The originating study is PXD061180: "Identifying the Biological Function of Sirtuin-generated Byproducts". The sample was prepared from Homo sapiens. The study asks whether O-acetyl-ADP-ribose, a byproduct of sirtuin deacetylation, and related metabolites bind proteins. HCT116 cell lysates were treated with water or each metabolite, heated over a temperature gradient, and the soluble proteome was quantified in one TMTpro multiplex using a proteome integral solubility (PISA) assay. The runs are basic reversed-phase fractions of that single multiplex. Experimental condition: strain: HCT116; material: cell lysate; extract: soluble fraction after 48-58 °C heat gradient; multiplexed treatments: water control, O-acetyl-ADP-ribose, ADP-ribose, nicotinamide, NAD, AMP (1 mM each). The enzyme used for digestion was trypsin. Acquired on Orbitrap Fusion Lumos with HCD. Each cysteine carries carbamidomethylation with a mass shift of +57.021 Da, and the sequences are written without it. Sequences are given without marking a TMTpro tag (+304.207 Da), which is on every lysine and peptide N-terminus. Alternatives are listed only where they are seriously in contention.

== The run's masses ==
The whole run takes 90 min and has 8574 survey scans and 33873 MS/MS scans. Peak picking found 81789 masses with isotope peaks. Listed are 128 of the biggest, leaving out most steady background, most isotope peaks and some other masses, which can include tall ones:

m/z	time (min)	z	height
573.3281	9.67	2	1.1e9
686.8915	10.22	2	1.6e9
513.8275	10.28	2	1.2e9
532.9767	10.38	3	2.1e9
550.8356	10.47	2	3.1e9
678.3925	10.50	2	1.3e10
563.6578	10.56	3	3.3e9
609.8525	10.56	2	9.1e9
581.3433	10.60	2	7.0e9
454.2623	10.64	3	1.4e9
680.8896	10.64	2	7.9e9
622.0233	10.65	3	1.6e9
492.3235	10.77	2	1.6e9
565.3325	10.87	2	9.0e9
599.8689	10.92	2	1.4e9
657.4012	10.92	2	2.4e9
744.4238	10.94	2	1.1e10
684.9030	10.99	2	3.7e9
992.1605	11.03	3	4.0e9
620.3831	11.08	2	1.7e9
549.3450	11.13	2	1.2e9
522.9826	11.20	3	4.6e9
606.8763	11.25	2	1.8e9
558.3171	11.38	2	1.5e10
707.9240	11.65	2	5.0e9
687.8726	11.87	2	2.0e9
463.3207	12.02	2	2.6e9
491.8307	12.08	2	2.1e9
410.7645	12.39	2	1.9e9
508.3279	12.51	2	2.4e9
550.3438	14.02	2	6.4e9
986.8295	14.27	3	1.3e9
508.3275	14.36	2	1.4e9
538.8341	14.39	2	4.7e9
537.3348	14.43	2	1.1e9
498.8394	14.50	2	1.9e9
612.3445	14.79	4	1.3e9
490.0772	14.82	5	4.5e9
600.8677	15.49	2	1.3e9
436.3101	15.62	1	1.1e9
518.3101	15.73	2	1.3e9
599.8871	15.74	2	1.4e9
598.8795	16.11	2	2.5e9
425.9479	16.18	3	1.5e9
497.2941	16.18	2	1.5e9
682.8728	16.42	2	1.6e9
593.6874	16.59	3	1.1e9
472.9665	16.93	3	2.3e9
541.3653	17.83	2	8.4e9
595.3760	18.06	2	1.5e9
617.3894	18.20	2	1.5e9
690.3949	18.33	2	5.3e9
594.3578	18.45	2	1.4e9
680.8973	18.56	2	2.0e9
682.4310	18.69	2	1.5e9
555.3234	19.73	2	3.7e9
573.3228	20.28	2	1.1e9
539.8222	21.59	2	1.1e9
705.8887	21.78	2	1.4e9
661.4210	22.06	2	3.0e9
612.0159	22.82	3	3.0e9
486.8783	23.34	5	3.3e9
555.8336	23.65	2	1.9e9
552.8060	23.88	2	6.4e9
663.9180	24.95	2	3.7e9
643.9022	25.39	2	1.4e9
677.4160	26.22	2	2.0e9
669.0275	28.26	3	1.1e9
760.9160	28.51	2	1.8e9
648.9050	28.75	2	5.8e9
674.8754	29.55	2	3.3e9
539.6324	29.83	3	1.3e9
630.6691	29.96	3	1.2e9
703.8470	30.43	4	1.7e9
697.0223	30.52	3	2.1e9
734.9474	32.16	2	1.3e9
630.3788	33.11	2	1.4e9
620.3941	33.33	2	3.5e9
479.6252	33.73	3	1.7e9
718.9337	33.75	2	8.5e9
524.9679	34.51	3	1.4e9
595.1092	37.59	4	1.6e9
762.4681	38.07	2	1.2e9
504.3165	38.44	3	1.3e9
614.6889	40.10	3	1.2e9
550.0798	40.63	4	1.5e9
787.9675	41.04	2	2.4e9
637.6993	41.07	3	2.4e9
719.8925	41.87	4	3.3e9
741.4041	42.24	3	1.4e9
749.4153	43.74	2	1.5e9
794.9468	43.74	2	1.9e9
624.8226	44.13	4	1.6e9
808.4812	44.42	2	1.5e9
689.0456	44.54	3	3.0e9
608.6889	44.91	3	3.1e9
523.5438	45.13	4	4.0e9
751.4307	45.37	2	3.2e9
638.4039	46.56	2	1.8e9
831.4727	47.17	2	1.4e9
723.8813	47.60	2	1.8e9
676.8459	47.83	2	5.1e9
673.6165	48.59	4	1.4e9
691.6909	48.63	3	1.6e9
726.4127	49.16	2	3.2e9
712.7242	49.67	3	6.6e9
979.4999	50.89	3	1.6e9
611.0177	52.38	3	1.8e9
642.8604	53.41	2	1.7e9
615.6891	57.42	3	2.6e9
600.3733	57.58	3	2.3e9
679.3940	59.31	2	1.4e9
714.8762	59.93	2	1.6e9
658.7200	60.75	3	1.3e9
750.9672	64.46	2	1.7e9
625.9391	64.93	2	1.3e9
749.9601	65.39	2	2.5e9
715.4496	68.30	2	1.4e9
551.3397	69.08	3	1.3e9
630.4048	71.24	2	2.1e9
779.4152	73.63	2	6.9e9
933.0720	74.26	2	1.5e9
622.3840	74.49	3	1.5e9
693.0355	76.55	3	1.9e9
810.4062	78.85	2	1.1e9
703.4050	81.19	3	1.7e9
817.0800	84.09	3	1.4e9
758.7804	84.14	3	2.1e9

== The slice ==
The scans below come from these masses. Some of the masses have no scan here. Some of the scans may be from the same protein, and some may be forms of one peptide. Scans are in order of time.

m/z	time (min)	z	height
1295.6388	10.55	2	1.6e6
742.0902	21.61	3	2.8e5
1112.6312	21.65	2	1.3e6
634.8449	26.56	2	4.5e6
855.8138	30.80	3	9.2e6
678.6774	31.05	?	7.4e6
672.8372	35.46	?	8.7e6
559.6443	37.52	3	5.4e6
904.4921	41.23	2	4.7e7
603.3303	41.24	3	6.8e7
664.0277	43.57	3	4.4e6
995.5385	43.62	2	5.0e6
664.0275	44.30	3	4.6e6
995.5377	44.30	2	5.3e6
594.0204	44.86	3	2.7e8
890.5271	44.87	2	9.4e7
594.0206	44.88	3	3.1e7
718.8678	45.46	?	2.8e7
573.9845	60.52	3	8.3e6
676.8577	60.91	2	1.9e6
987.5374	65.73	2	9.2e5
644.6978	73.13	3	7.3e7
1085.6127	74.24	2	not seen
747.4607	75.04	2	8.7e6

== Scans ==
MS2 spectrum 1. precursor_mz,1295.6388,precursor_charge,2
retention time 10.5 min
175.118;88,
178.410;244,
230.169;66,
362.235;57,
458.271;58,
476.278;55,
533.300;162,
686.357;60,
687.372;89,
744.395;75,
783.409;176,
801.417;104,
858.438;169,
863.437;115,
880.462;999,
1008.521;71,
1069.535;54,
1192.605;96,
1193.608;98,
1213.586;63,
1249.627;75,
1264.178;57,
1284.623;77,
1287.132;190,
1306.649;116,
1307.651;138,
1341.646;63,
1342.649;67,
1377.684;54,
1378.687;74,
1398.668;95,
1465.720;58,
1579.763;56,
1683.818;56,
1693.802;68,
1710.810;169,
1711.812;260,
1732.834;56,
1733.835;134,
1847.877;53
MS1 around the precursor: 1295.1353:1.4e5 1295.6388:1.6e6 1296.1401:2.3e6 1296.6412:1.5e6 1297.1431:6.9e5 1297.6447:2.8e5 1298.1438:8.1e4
Interpretation: GGGGPGGGGPGGGSAGGPSQPPGGGGP[Oxidation]GIR (70%); else anything else (30%)
Ion assignments:
175.118 y(1)
362.235 b(1)
458.271 y(4)
476.278 b(3)
533.300 b(4)
686.357 y(8)
687.372 b(6)
744.395 b(7)
783.409 y(9)
801.417 b(8)
858.438 b(9)
863.437 y(10)-NH3
880.462 y(10)
1008.521 y(11)
1069.535 b(12)
1192.605 y(13)
1193.608 y(13) isotope
1213.586 b(14)
1249.627 y(14)
1284.623 b(15)
1287.132 p-NH3 2+
1306.649 y(15)
1307.651 y(15) isotope
1341.646 b(16)
1342.649 b(16) isotope
1377.684 y(16)
1378.687 y(16) isotope
1398.668 b(17)
1710.810 b(20)
1711.812 b(20) isotope
1732.834 y(21)

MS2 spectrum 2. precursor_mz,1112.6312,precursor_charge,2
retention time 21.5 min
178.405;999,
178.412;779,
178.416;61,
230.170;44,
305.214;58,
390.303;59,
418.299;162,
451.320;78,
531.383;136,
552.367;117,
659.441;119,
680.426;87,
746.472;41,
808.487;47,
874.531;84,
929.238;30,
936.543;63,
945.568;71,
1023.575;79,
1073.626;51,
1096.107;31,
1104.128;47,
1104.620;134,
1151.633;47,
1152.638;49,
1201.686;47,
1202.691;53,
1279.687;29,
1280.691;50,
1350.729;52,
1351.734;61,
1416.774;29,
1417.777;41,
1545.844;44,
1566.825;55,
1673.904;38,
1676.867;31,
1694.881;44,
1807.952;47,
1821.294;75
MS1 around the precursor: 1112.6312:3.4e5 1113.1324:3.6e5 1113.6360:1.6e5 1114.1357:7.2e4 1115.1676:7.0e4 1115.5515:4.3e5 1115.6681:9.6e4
Interpretation: LLQSQAQQSGAQQTK (99%)
Ion assignments:
305.214 cleaved tag
390.303 a(1)
418.299 b(1)
451.320 y(1)
531.383 b(2)
552.367 y(2)
659.441 b(3)
680.426 y(3)
746.472 b(4)
808.487 y(4)
874.531 b(5)
936.543 y(6)
945.568 b(6)
1023.575 y(7)
1073.626 b(7)
1151.633 y(8)
1152.638 y(8) isotope
1201.686 b(8)
1202.691 b(8) isotope
1279.687 y(9)
1350.729 y(10)
1351.734 y(10) isotope
1416.774 b(11)
1417.777 b(11) isotope

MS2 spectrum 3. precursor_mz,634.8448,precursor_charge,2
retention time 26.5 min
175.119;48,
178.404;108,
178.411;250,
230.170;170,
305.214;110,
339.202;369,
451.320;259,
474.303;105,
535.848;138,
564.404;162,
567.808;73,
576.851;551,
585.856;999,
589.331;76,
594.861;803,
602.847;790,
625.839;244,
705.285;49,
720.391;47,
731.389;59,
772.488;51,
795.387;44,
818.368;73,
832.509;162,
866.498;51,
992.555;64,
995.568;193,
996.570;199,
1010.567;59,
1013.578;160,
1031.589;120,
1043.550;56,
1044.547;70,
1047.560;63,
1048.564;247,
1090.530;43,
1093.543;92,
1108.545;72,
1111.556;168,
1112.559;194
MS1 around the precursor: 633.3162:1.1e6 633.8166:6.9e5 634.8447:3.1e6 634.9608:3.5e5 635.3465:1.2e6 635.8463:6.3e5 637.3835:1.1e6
Interpretation: M[Oxidation]LDDIVSR (45%); else anything else (55%)
Ion assignments:
175.119 y(1)
305.214 cleaved tag
474.303 y(4)
589.331 y(5)
602.847 p-CH4SO 2+
625.839 p-H2O 2+
731.389 b(4)-CH4SO
795.387 b(4)

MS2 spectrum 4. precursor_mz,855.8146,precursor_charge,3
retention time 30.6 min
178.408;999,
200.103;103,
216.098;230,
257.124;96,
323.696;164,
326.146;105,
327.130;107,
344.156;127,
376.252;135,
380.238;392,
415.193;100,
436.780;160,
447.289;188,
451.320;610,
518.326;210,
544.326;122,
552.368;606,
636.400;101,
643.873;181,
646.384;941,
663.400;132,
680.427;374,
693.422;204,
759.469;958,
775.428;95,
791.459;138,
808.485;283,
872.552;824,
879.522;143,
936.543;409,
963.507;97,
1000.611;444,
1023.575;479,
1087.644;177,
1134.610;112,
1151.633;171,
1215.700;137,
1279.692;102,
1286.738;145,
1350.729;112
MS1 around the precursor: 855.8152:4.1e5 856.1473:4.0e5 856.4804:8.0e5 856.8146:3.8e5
Compared with scan 2, this peptide measures about 341.17 Da heavier. Shared peaks include that scan's y(2), y(3), y(4), y(6), y(7), y(8), y(9) and y(10). Shifted by that mass: that scan's b(1) to 759.469 (b(5) here), b(2) to 872.552 (b(6) here), b(3) to 1000.611 (b(7) here), b(4) to 1087.644 (b(8) here), b(5) to 1215.700 (b(9) here).
Interpretation: AAAQLLQSQAQQSGAQQTK (99%)
Ion assignments:
200.103 internal AQ
216.098 internal QS
257.124 internal QQ
326.146 internal QSQ-H2O
344.156 internal QSQ
376.252 b(1)
415.193 internal QSQA
447.289 b(2)
451.320 y(1)
518.326 b(3)
552.368 y(2)
646.384 b(4)
663.400 y(3)-NH3
680.427 y(3)
759.469 b(5)
791.459 y(4)-NH3
808.485 y(4)
872.552 b(6)
879.522 y(5)
936.543 y(6)
1000.611 b(7)
1023.575 y(7)
1087.644 b(8)
1134.610 y(8)-NH3
1151.633 y(8)
1215.700 b(9)
1279.692 y(9)
1286.738 b(10)
1350.729 y(10)

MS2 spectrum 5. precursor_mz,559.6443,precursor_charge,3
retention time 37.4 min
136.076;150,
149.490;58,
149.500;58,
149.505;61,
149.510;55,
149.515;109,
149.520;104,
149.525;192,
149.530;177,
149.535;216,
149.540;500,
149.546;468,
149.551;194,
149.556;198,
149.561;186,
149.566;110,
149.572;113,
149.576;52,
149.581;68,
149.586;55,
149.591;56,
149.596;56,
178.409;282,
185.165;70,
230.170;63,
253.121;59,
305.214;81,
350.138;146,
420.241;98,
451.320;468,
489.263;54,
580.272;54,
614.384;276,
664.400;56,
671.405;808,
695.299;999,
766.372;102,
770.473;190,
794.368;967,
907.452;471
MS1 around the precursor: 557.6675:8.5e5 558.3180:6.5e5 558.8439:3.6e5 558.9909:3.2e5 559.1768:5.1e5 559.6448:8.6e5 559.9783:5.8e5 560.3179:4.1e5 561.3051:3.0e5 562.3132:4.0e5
Interpretation: DCDVLVGYK (99%)
Ion assignments:
136.076 imm(Y)
305.214 cleaved tag
420.241 b(1)
451.320 y(1)
580.272 b(2)
614.384 y(2)
671.405 y(3)
695.299 b(3)
766.372 a(4)
770.473 y(4)
794.368 b(4)
907.452 b(5)

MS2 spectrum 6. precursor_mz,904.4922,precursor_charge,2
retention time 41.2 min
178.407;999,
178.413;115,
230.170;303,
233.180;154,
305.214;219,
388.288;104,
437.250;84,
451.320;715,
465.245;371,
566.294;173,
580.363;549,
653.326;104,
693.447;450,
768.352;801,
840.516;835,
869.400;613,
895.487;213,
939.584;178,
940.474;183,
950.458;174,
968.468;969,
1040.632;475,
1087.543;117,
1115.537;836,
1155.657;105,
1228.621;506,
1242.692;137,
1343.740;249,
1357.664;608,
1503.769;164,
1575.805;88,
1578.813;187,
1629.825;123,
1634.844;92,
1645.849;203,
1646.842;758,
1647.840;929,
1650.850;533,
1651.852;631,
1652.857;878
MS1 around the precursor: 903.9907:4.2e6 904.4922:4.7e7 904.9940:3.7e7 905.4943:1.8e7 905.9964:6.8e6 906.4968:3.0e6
Interpretation: CTSDTVFLEK (99%)
Ion assignments:
305.214 cleaved tag
437.250 a(1)
451.320 y(1)
465.245 b(1)
566.294 b(2)
580.363 y(2)
653.326 b(3)
693.447 y(3)
768.352 b(4)
840.516 y(4)
869.400 b(5)
895.487 p-H2O 2+
939.584 y(5)
940.474 a(6)
950.458 b(6)-H2O
968.468 b(6)
1040.632 y(6)
1087.543 a(7)
1115.537 b(7)
1155.657 y(7)
1228.621 b(8)
1242.692 y(8)
1343.740 y(9)
1357.664 b(9)

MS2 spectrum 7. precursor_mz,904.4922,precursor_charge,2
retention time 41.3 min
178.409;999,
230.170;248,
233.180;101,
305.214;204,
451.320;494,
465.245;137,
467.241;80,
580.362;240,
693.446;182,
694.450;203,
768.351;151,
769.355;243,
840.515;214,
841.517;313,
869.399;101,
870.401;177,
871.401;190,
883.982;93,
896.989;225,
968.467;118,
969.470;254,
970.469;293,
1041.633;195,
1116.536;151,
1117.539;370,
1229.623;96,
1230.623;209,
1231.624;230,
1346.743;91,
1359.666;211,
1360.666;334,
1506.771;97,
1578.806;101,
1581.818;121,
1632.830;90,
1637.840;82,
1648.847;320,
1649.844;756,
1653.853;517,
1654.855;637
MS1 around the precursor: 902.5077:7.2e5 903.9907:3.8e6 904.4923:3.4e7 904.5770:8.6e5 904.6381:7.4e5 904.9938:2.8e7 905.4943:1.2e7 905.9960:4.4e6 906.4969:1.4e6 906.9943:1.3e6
The same precursor as scan 6 and at about the same time. The peaks in common include that scan's b(1), b(4), b(5), b(6), y(1), y(2), y(3) and y(4).
Interpretation: CTSDTVFLEK (99%)
Ion assignments:
305.214 cleaved tag
451.320 y(1)
465.245 b(1)
580.362 y(2)
693.446 y(3)
768.351 b(4)
840.515 y(4)
869.399 b(5)
968.467 b(6)

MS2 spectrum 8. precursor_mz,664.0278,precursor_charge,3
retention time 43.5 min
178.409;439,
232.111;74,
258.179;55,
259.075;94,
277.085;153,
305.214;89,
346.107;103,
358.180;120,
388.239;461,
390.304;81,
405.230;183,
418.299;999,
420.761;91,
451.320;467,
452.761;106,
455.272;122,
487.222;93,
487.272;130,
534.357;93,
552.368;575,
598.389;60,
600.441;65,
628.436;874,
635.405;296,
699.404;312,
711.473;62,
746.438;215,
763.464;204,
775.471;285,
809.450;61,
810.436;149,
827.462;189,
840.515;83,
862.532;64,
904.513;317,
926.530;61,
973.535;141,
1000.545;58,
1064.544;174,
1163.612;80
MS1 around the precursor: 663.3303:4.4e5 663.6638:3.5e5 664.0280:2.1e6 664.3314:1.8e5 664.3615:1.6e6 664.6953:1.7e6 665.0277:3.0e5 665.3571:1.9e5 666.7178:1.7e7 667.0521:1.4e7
Interpretation: LPLM[Oxidation]ECVQM[Oxidation]TK (99%)
Ion assignments:
259.075 internal M[Oxidation]E-H2O
277.085 internal M[Oxidation]E
305.214 cleaved tag
358.180 internal PLM[Oxidation]
390.304 a(1)
405.230 y(4)-H2O 2+
418.299 b(1)
451.320 y(1)
487.222 internal PLM[Oxidation]E
534.357 y(2)-H2O
552.368 y(2)
600.441 a(3)
628.436 b(3)
635.405 y(3)-CH4SO
699.404 y(3)
711.473 b(4)-CH4SO
763.464 y(4)-CH4SO
775.471 b(4)
809.450 y(4)-H2O
810.436 y(4)-NH3
827.462 y(4)
840.515 b(5)-CH4SO
862.532 y(5)-CH4SO
904.513 b(5)
926.530 y(5)
1000.545 b(6)-CH4SO
1064.544 b(6)
1163.612 b(7)

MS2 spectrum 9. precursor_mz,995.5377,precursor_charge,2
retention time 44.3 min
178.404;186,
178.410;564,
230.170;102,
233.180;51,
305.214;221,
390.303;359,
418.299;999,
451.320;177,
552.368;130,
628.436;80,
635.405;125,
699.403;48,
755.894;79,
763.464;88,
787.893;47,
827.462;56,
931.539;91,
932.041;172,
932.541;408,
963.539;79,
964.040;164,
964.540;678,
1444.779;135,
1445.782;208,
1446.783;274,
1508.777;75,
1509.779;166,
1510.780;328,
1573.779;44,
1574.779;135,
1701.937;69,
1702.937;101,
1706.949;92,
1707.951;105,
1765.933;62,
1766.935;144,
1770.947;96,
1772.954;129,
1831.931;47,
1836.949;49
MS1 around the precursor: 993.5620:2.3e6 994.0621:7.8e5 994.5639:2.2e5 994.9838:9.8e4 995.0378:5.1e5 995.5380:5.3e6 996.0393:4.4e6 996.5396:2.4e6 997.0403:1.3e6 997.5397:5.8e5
Same neutral mass as scan 8, at another charge. The peaks in common include scan 8's b(1), b(3), y(1), y(2), y(3) and y(4).
Interpretation: LPLM[Oxidation]ECVQM[Oxidation]TK (99%)
Ion assignments:
305.214 cleaved tag
390.303 a(1)
418.299 b(1)
451.320 y(1)
552.368 y(2)
628.436 b(3)
635.405 y(3)-CH4SO
699.403 y(3)
763.464 y(4)-CH4SO
827.462 y(4)
963.539 p-CH4SO 2+
964.040 p-CH4SO 2+ isotope
1508.777 y(10)-CH4SO

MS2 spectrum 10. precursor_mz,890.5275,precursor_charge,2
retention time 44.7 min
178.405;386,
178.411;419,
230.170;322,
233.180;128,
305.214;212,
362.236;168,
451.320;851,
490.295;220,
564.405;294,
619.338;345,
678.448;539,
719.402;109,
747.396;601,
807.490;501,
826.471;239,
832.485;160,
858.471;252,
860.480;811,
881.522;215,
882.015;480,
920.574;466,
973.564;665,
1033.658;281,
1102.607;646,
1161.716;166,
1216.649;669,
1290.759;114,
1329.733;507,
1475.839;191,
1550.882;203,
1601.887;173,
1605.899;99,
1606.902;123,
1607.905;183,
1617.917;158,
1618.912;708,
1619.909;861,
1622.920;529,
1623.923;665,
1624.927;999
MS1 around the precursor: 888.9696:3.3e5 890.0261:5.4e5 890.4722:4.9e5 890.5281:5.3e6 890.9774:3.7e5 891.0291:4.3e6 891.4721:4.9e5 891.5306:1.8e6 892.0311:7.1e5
Interpretation: GQEQLLENIK (99%)
Ion assignments:
305.214 cleaved tag
362.236 b(1)
451.320 y(1)
490.295 b(2)
564.405 y(2)
619.338 b(3)
678.448 y(3)
719.402 a(4)
747.396 b(4)
807.490 y(4)
832.485 a(5)
860.480 b(5)
881.522 p-H2O 2+
882.015 p-NH3 2+
920.574 y(5)
973.564 b(6)
1033.658 y(6)
1102.607 b(7)
1161.716 y(7)
1216.649 b(8)
1290.759 y(8)
1329.733 b(9)

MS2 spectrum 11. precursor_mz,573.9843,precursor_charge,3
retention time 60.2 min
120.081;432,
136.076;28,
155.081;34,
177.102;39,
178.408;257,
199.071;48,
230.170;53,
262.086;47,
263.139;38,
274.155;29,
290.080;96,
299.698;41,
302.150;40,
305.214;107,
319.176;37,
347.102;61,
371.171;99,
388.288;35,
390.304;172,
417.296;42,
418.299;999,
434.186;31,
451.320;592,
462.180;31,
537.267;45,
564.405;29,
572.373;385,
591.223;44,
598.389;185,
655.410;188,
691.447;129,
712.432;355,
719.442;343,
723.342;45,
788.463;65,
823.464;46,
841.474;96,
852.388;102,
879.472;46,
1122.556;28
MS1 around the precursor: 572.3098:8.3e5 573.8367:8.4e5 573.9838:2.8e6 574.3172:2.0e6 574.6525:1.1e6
Interpretation: IPGFCEGGFK (99%)
Ion assignments:
120.081 imm(F)
155.081 internal PG
262.086 internal CE-CO
290.080 internal CE
299.698 y(2) 2+
302.150 internal PGF
305.214 cleaved tag
347.102 internal CEG
390.304 a(1)
418.299 b(1)
451.320 y(1)
462.180 internal PGFC
572.373 b(3)
591.223 internal PGFCE
598.389 y(2)
655.410 y(3)
691.447 a(4)
712.432 y(4)
719.442 b(4)
823.464 y(5)-H2O
841.474 y(5)
879.472 b(5)
1122.556 b(8)

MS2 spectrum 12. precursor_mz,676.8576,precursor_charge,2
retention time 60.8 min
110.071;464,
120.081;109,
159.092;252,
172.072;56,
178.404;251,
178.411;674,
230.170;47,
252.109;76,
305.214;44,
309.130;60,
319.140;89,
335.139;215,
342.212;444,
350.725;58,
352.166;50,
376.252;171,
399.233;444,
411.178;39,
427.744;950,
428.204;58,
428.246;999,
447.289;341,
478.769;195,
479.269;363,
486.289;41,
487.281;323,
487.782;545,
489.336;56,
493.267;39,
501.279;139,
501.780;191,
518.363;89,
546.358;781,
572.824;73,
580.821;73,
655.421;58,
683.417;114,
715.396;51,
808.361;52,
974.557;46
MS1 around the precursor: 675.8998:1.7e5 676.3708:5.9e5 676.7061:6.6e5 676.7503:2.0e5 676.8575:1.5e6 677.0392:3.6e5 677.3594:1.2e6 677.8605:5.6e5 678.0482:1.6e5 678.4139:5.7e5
Interpretation: AAVHNGFWF (99%)
Ion assignments:
110.071 imm(H)
120.081 imm(F)
159.092 imm(W)
172.072 internal NG
252.109 internal HN
305.214 cleaved tag
309.130 internal HNG
319.140 internal NGF
342.212 b(4) 2+
352.166 y(2)
376.252 b(1)
399.233 b(5) 2+
427.744 b(6) 2+
428.246 b(6) 2+ isotope
447.289 b(2)
501.279 b(7) 2+
518.363 a(3)
546.358 b(3)
655.421 a(4)
683.417 b(4)

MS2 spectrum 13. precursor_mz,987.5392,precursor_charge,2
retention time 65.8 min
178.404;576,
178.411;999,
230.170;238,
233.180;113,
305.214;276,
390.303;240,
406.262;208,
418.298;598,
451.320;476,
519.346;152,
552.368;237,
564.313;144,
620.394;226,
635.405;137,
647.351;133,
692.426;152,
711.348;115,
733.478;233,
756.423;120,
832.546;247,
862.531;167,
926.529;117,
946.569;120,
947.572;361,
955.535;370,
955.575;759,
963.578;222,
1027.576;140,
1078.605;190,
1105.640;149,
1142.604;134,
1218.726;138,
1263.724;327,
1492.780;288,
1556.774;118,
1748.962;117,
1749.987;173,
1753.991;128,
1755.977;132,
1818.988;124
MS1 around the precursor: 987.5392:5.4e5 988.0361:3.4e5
Relative to scan 9, the neutral mass is about 16.00 Da lighter. Recurring here: that scan's b(1), y(1) and y(2).
Interpretation: LPLMECVQM[Oxidation]TK (80%); else LPLM[Oxidation]ECVQMTK (5%)
Ion assignments (best match):
305.214 cleaved tag
390.303 a(1)
418.298 b(1)
451.320 y(1)
552.368 y(2)
635.405 y(3)-CH4SO
862.531 y(5)-CH4SO
926.529 y(5)
955.535 p-CH4SO 2+
1492.780 y(10)-CH4SO
1556.774 y(10)
Probably mixed in: TLTIVDTGIGM[Oxidation]TK [z=2] - b(2) 519.346, b(3) 620.394, b(4) 733.478, y(4) 756.423, b(5) 832.546, b(6) 947.572, y(7) 1027.576, b(8) 1105.640, y(8) 1142.604, b(9) 1218.726

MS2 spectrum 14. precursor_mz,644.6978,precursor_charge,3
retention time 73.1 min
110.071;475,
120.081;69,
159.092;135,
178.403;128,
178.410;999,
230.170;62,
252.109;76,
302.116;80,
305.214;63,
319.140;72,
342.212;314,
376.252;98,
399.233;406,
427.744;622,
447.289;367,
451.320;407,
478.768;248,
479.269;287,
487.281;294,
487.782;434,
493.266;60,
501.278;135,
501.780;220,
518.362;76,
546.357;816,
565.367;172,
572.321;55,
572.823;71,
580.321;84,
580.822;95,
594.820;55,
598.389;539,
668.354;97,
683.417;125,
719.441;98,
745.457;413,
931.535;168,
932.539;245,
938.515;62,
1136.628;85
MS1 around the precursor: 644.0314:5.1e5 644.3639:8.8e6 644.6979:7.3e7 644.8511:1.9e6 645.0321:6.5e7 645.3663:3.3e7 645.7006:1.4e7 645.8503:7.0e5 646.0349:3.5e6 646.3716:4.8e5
Compared with scan 12, this peptide measures about 579.37 Da heavier. The peaks in common include scan 12's b(1), b(2), b(3), b(4), b(4) 2+, b(5) 2+, b(6) 2+ and b(7) 2+. Moved by the same mass: that scan's y(2) to 931.535 (y(4) here).
Interpretation: AAVHNGFWFFK (99%)
Ion assignments:
110.071 imm(H)
120.081 imm(F)
159.092 imm(W)
252.109 internal HN
305.214 cleaved tag
319.140 internal NGF
342.212 b(4) 2+
376.252 b(1)
399.233 b(5) 2+
427.744 b(6) 2+
447.289 b(2)
451.320 y(1)
501.278 b(7) 2+
518.362 a(3)
546.357 b(3)
598.389 y(2)
683.417 b(4)
745.457 y(3)
931.535 y(4)

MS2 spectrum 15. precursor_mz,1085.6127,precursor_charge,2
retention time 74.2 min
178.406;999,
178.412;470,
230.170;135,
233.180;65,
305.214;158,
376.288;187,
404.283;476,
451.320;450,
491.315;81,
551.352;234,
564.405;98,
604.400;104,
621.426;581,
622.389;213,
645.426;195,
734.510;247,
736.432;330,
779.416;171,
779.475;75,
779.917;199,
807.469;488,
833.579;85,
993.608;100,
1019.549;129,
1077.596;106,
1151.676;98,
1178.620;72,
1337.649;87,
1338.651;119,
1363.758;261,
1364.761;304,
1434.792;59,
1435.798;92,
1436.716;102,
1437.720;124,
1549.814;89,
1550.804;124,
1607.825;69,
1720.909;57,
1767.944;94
Interpretation: VFANAPDSACVIGLK (99%)
Ion assignments:
305.214 cleaved tag
376.288 a(1)
404.283 b(1)
451.320 y(1)
551.352 b(2)
564.405 y(2)
604.400 y(3)-NH3
621.426 y(3)
622.389 b(3)
734.510 y(4)
736.432 b(4)
779.475 a(5)
807.469 b(5)
833.579 y(5)
993.608 y(6)
1019.549 b(7)
1151.676 y(8)
1337.649 b(10)
1338.651 b(10) isotope
1363.758 y(10)
1364.761 y(10) isotope
1434.792 y(11)
1435.798 y(11) isotope
1436.716 b(11)
1437.720 b(11) isotope
1549.814 b(12)
1550.804 b(12) isotope

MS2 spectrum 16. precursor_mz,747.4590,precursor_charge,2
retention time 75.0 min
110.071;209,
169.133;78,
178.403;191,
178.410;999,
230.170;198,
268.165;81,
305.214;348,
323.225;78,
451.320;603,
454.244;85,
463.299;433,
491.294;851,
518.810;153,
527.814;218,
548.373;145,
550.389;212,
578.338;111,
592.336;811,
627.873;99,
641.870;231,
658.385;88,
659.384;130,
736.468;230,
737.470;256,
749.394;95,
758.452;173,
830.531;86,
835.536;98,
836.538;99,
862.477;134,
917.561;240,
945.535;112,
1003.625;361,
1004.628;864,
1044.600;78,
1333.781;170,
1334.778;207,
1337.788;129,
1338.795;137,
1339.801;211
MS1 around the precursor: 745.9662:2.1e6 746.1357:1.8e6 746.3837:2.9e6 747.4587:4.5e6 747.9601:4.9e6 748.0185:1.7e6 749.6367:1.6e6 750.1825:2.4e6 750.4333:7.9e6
Interpretation: WPAVWVK (99%)
Ion assignments:
268.165 internal PAV
305.214 cleaved tag
451.320 y(1)
454.244 internal PAVW
463.299 a(1)
491.294 b(1)
550.389 y(2)
659.384 b(3)
736.468 y(3)
758.452 b(4)
835.536 y(4)
836.538 y(4) isotope
1003.625 y(6)

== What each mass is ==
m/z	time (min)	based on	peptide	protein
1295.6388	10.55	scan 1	GGGGPGGGGPGGGSAGGPSQPPGGGGP[Oxidation]GIR (uncertain)	KHSRP, if the peptide is right
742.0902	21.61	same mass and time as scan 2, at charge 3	LLQSQAQQSGAQQTK	SEPTIN11
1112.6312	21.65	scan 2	LLQSQAQQSGAQQTK	SEPTIN11
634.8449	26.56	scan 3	M[Oxidation]LDDIVSR (only a guess)	KHSRP, if the peptide is right
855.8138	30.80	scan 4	AAAQLLQSQAQQSGAQQTK	SEPTIN11
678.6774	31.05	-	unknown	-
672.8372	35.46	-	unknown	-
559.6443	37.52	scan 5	DCDVLVGYK	SERINC3
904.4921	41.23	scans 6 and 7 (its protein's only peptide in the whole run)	CTSDTVFLEK	KDF1 (or a close relative) (rests on one peptide)
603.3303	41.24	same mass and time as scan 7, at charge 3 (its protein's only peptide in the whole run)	CTSDTVFLEK	KDF1 (or a close relative) (rests on one peptide)
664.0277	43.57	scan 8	LPLM[Oxidation]ECVQM[Oxidation]TK	PFKL
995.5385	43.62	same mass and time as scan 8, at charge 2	LPLM[Oxidation]ECVQM[Oxidation]TK	PFKL
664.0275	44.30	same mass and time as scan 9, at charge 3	LPLM[Oxidation]ECVQM[Oxidation]TK	PFKL
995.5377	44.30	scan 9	LPLM[Oxidation]ECVQM[Oxidation]TK	PFKL
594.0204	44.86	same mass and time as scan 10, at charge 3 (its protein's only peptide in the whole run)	GQEQLLENIK	HSF1 (rests on one peptide)
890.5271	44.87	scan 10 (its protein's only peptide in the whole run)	GQEQLLENIK	HSF1 (rests on one peptide)
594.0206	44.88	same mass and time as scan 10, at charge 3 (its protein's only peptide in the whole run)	GQEQLLENIK	HSF1 (rests on one peptide)
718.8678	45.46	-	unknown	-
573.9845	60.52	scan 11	IPGFCEGGFK	SERINC3
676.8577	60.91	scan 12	AAVHNGFWF	SERINC3 (or a close relative)
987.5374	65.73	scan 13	LPLMECVQM[Oxidation]TK (site uncertain)	PFKL
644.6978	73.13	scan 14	AAVHNGFWFFK	SERINC3 (or a close relative)
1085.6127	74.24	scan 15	VFANAPDSACVIGLK	PFKL
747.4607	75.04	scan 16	WPAVWVK	SERINC3

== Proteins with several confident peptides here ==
- Scans 2 and 4: 2 peptides of Septin-11 (SEPTIN11, Q9NVA2). These scans cover residues 400-418 of its 429 residues.
- Scans 5, 11, 12, 14 and 16: 5 peptides of Serine incorporator 3 (SERINC3, Q13530). These scans cover residues 68-77, 88-96, 127-137 and 440-446 of its 473 residues. 2 of the peptides could also come from a close relative.
- Scans 8, 9, 13 and 15: 2 peptides of ATP-dependent 6-phosphofructokinase, liver type (PFKL, P17858). These scans cover residues 346-356 and 699-713 of its 780 residues.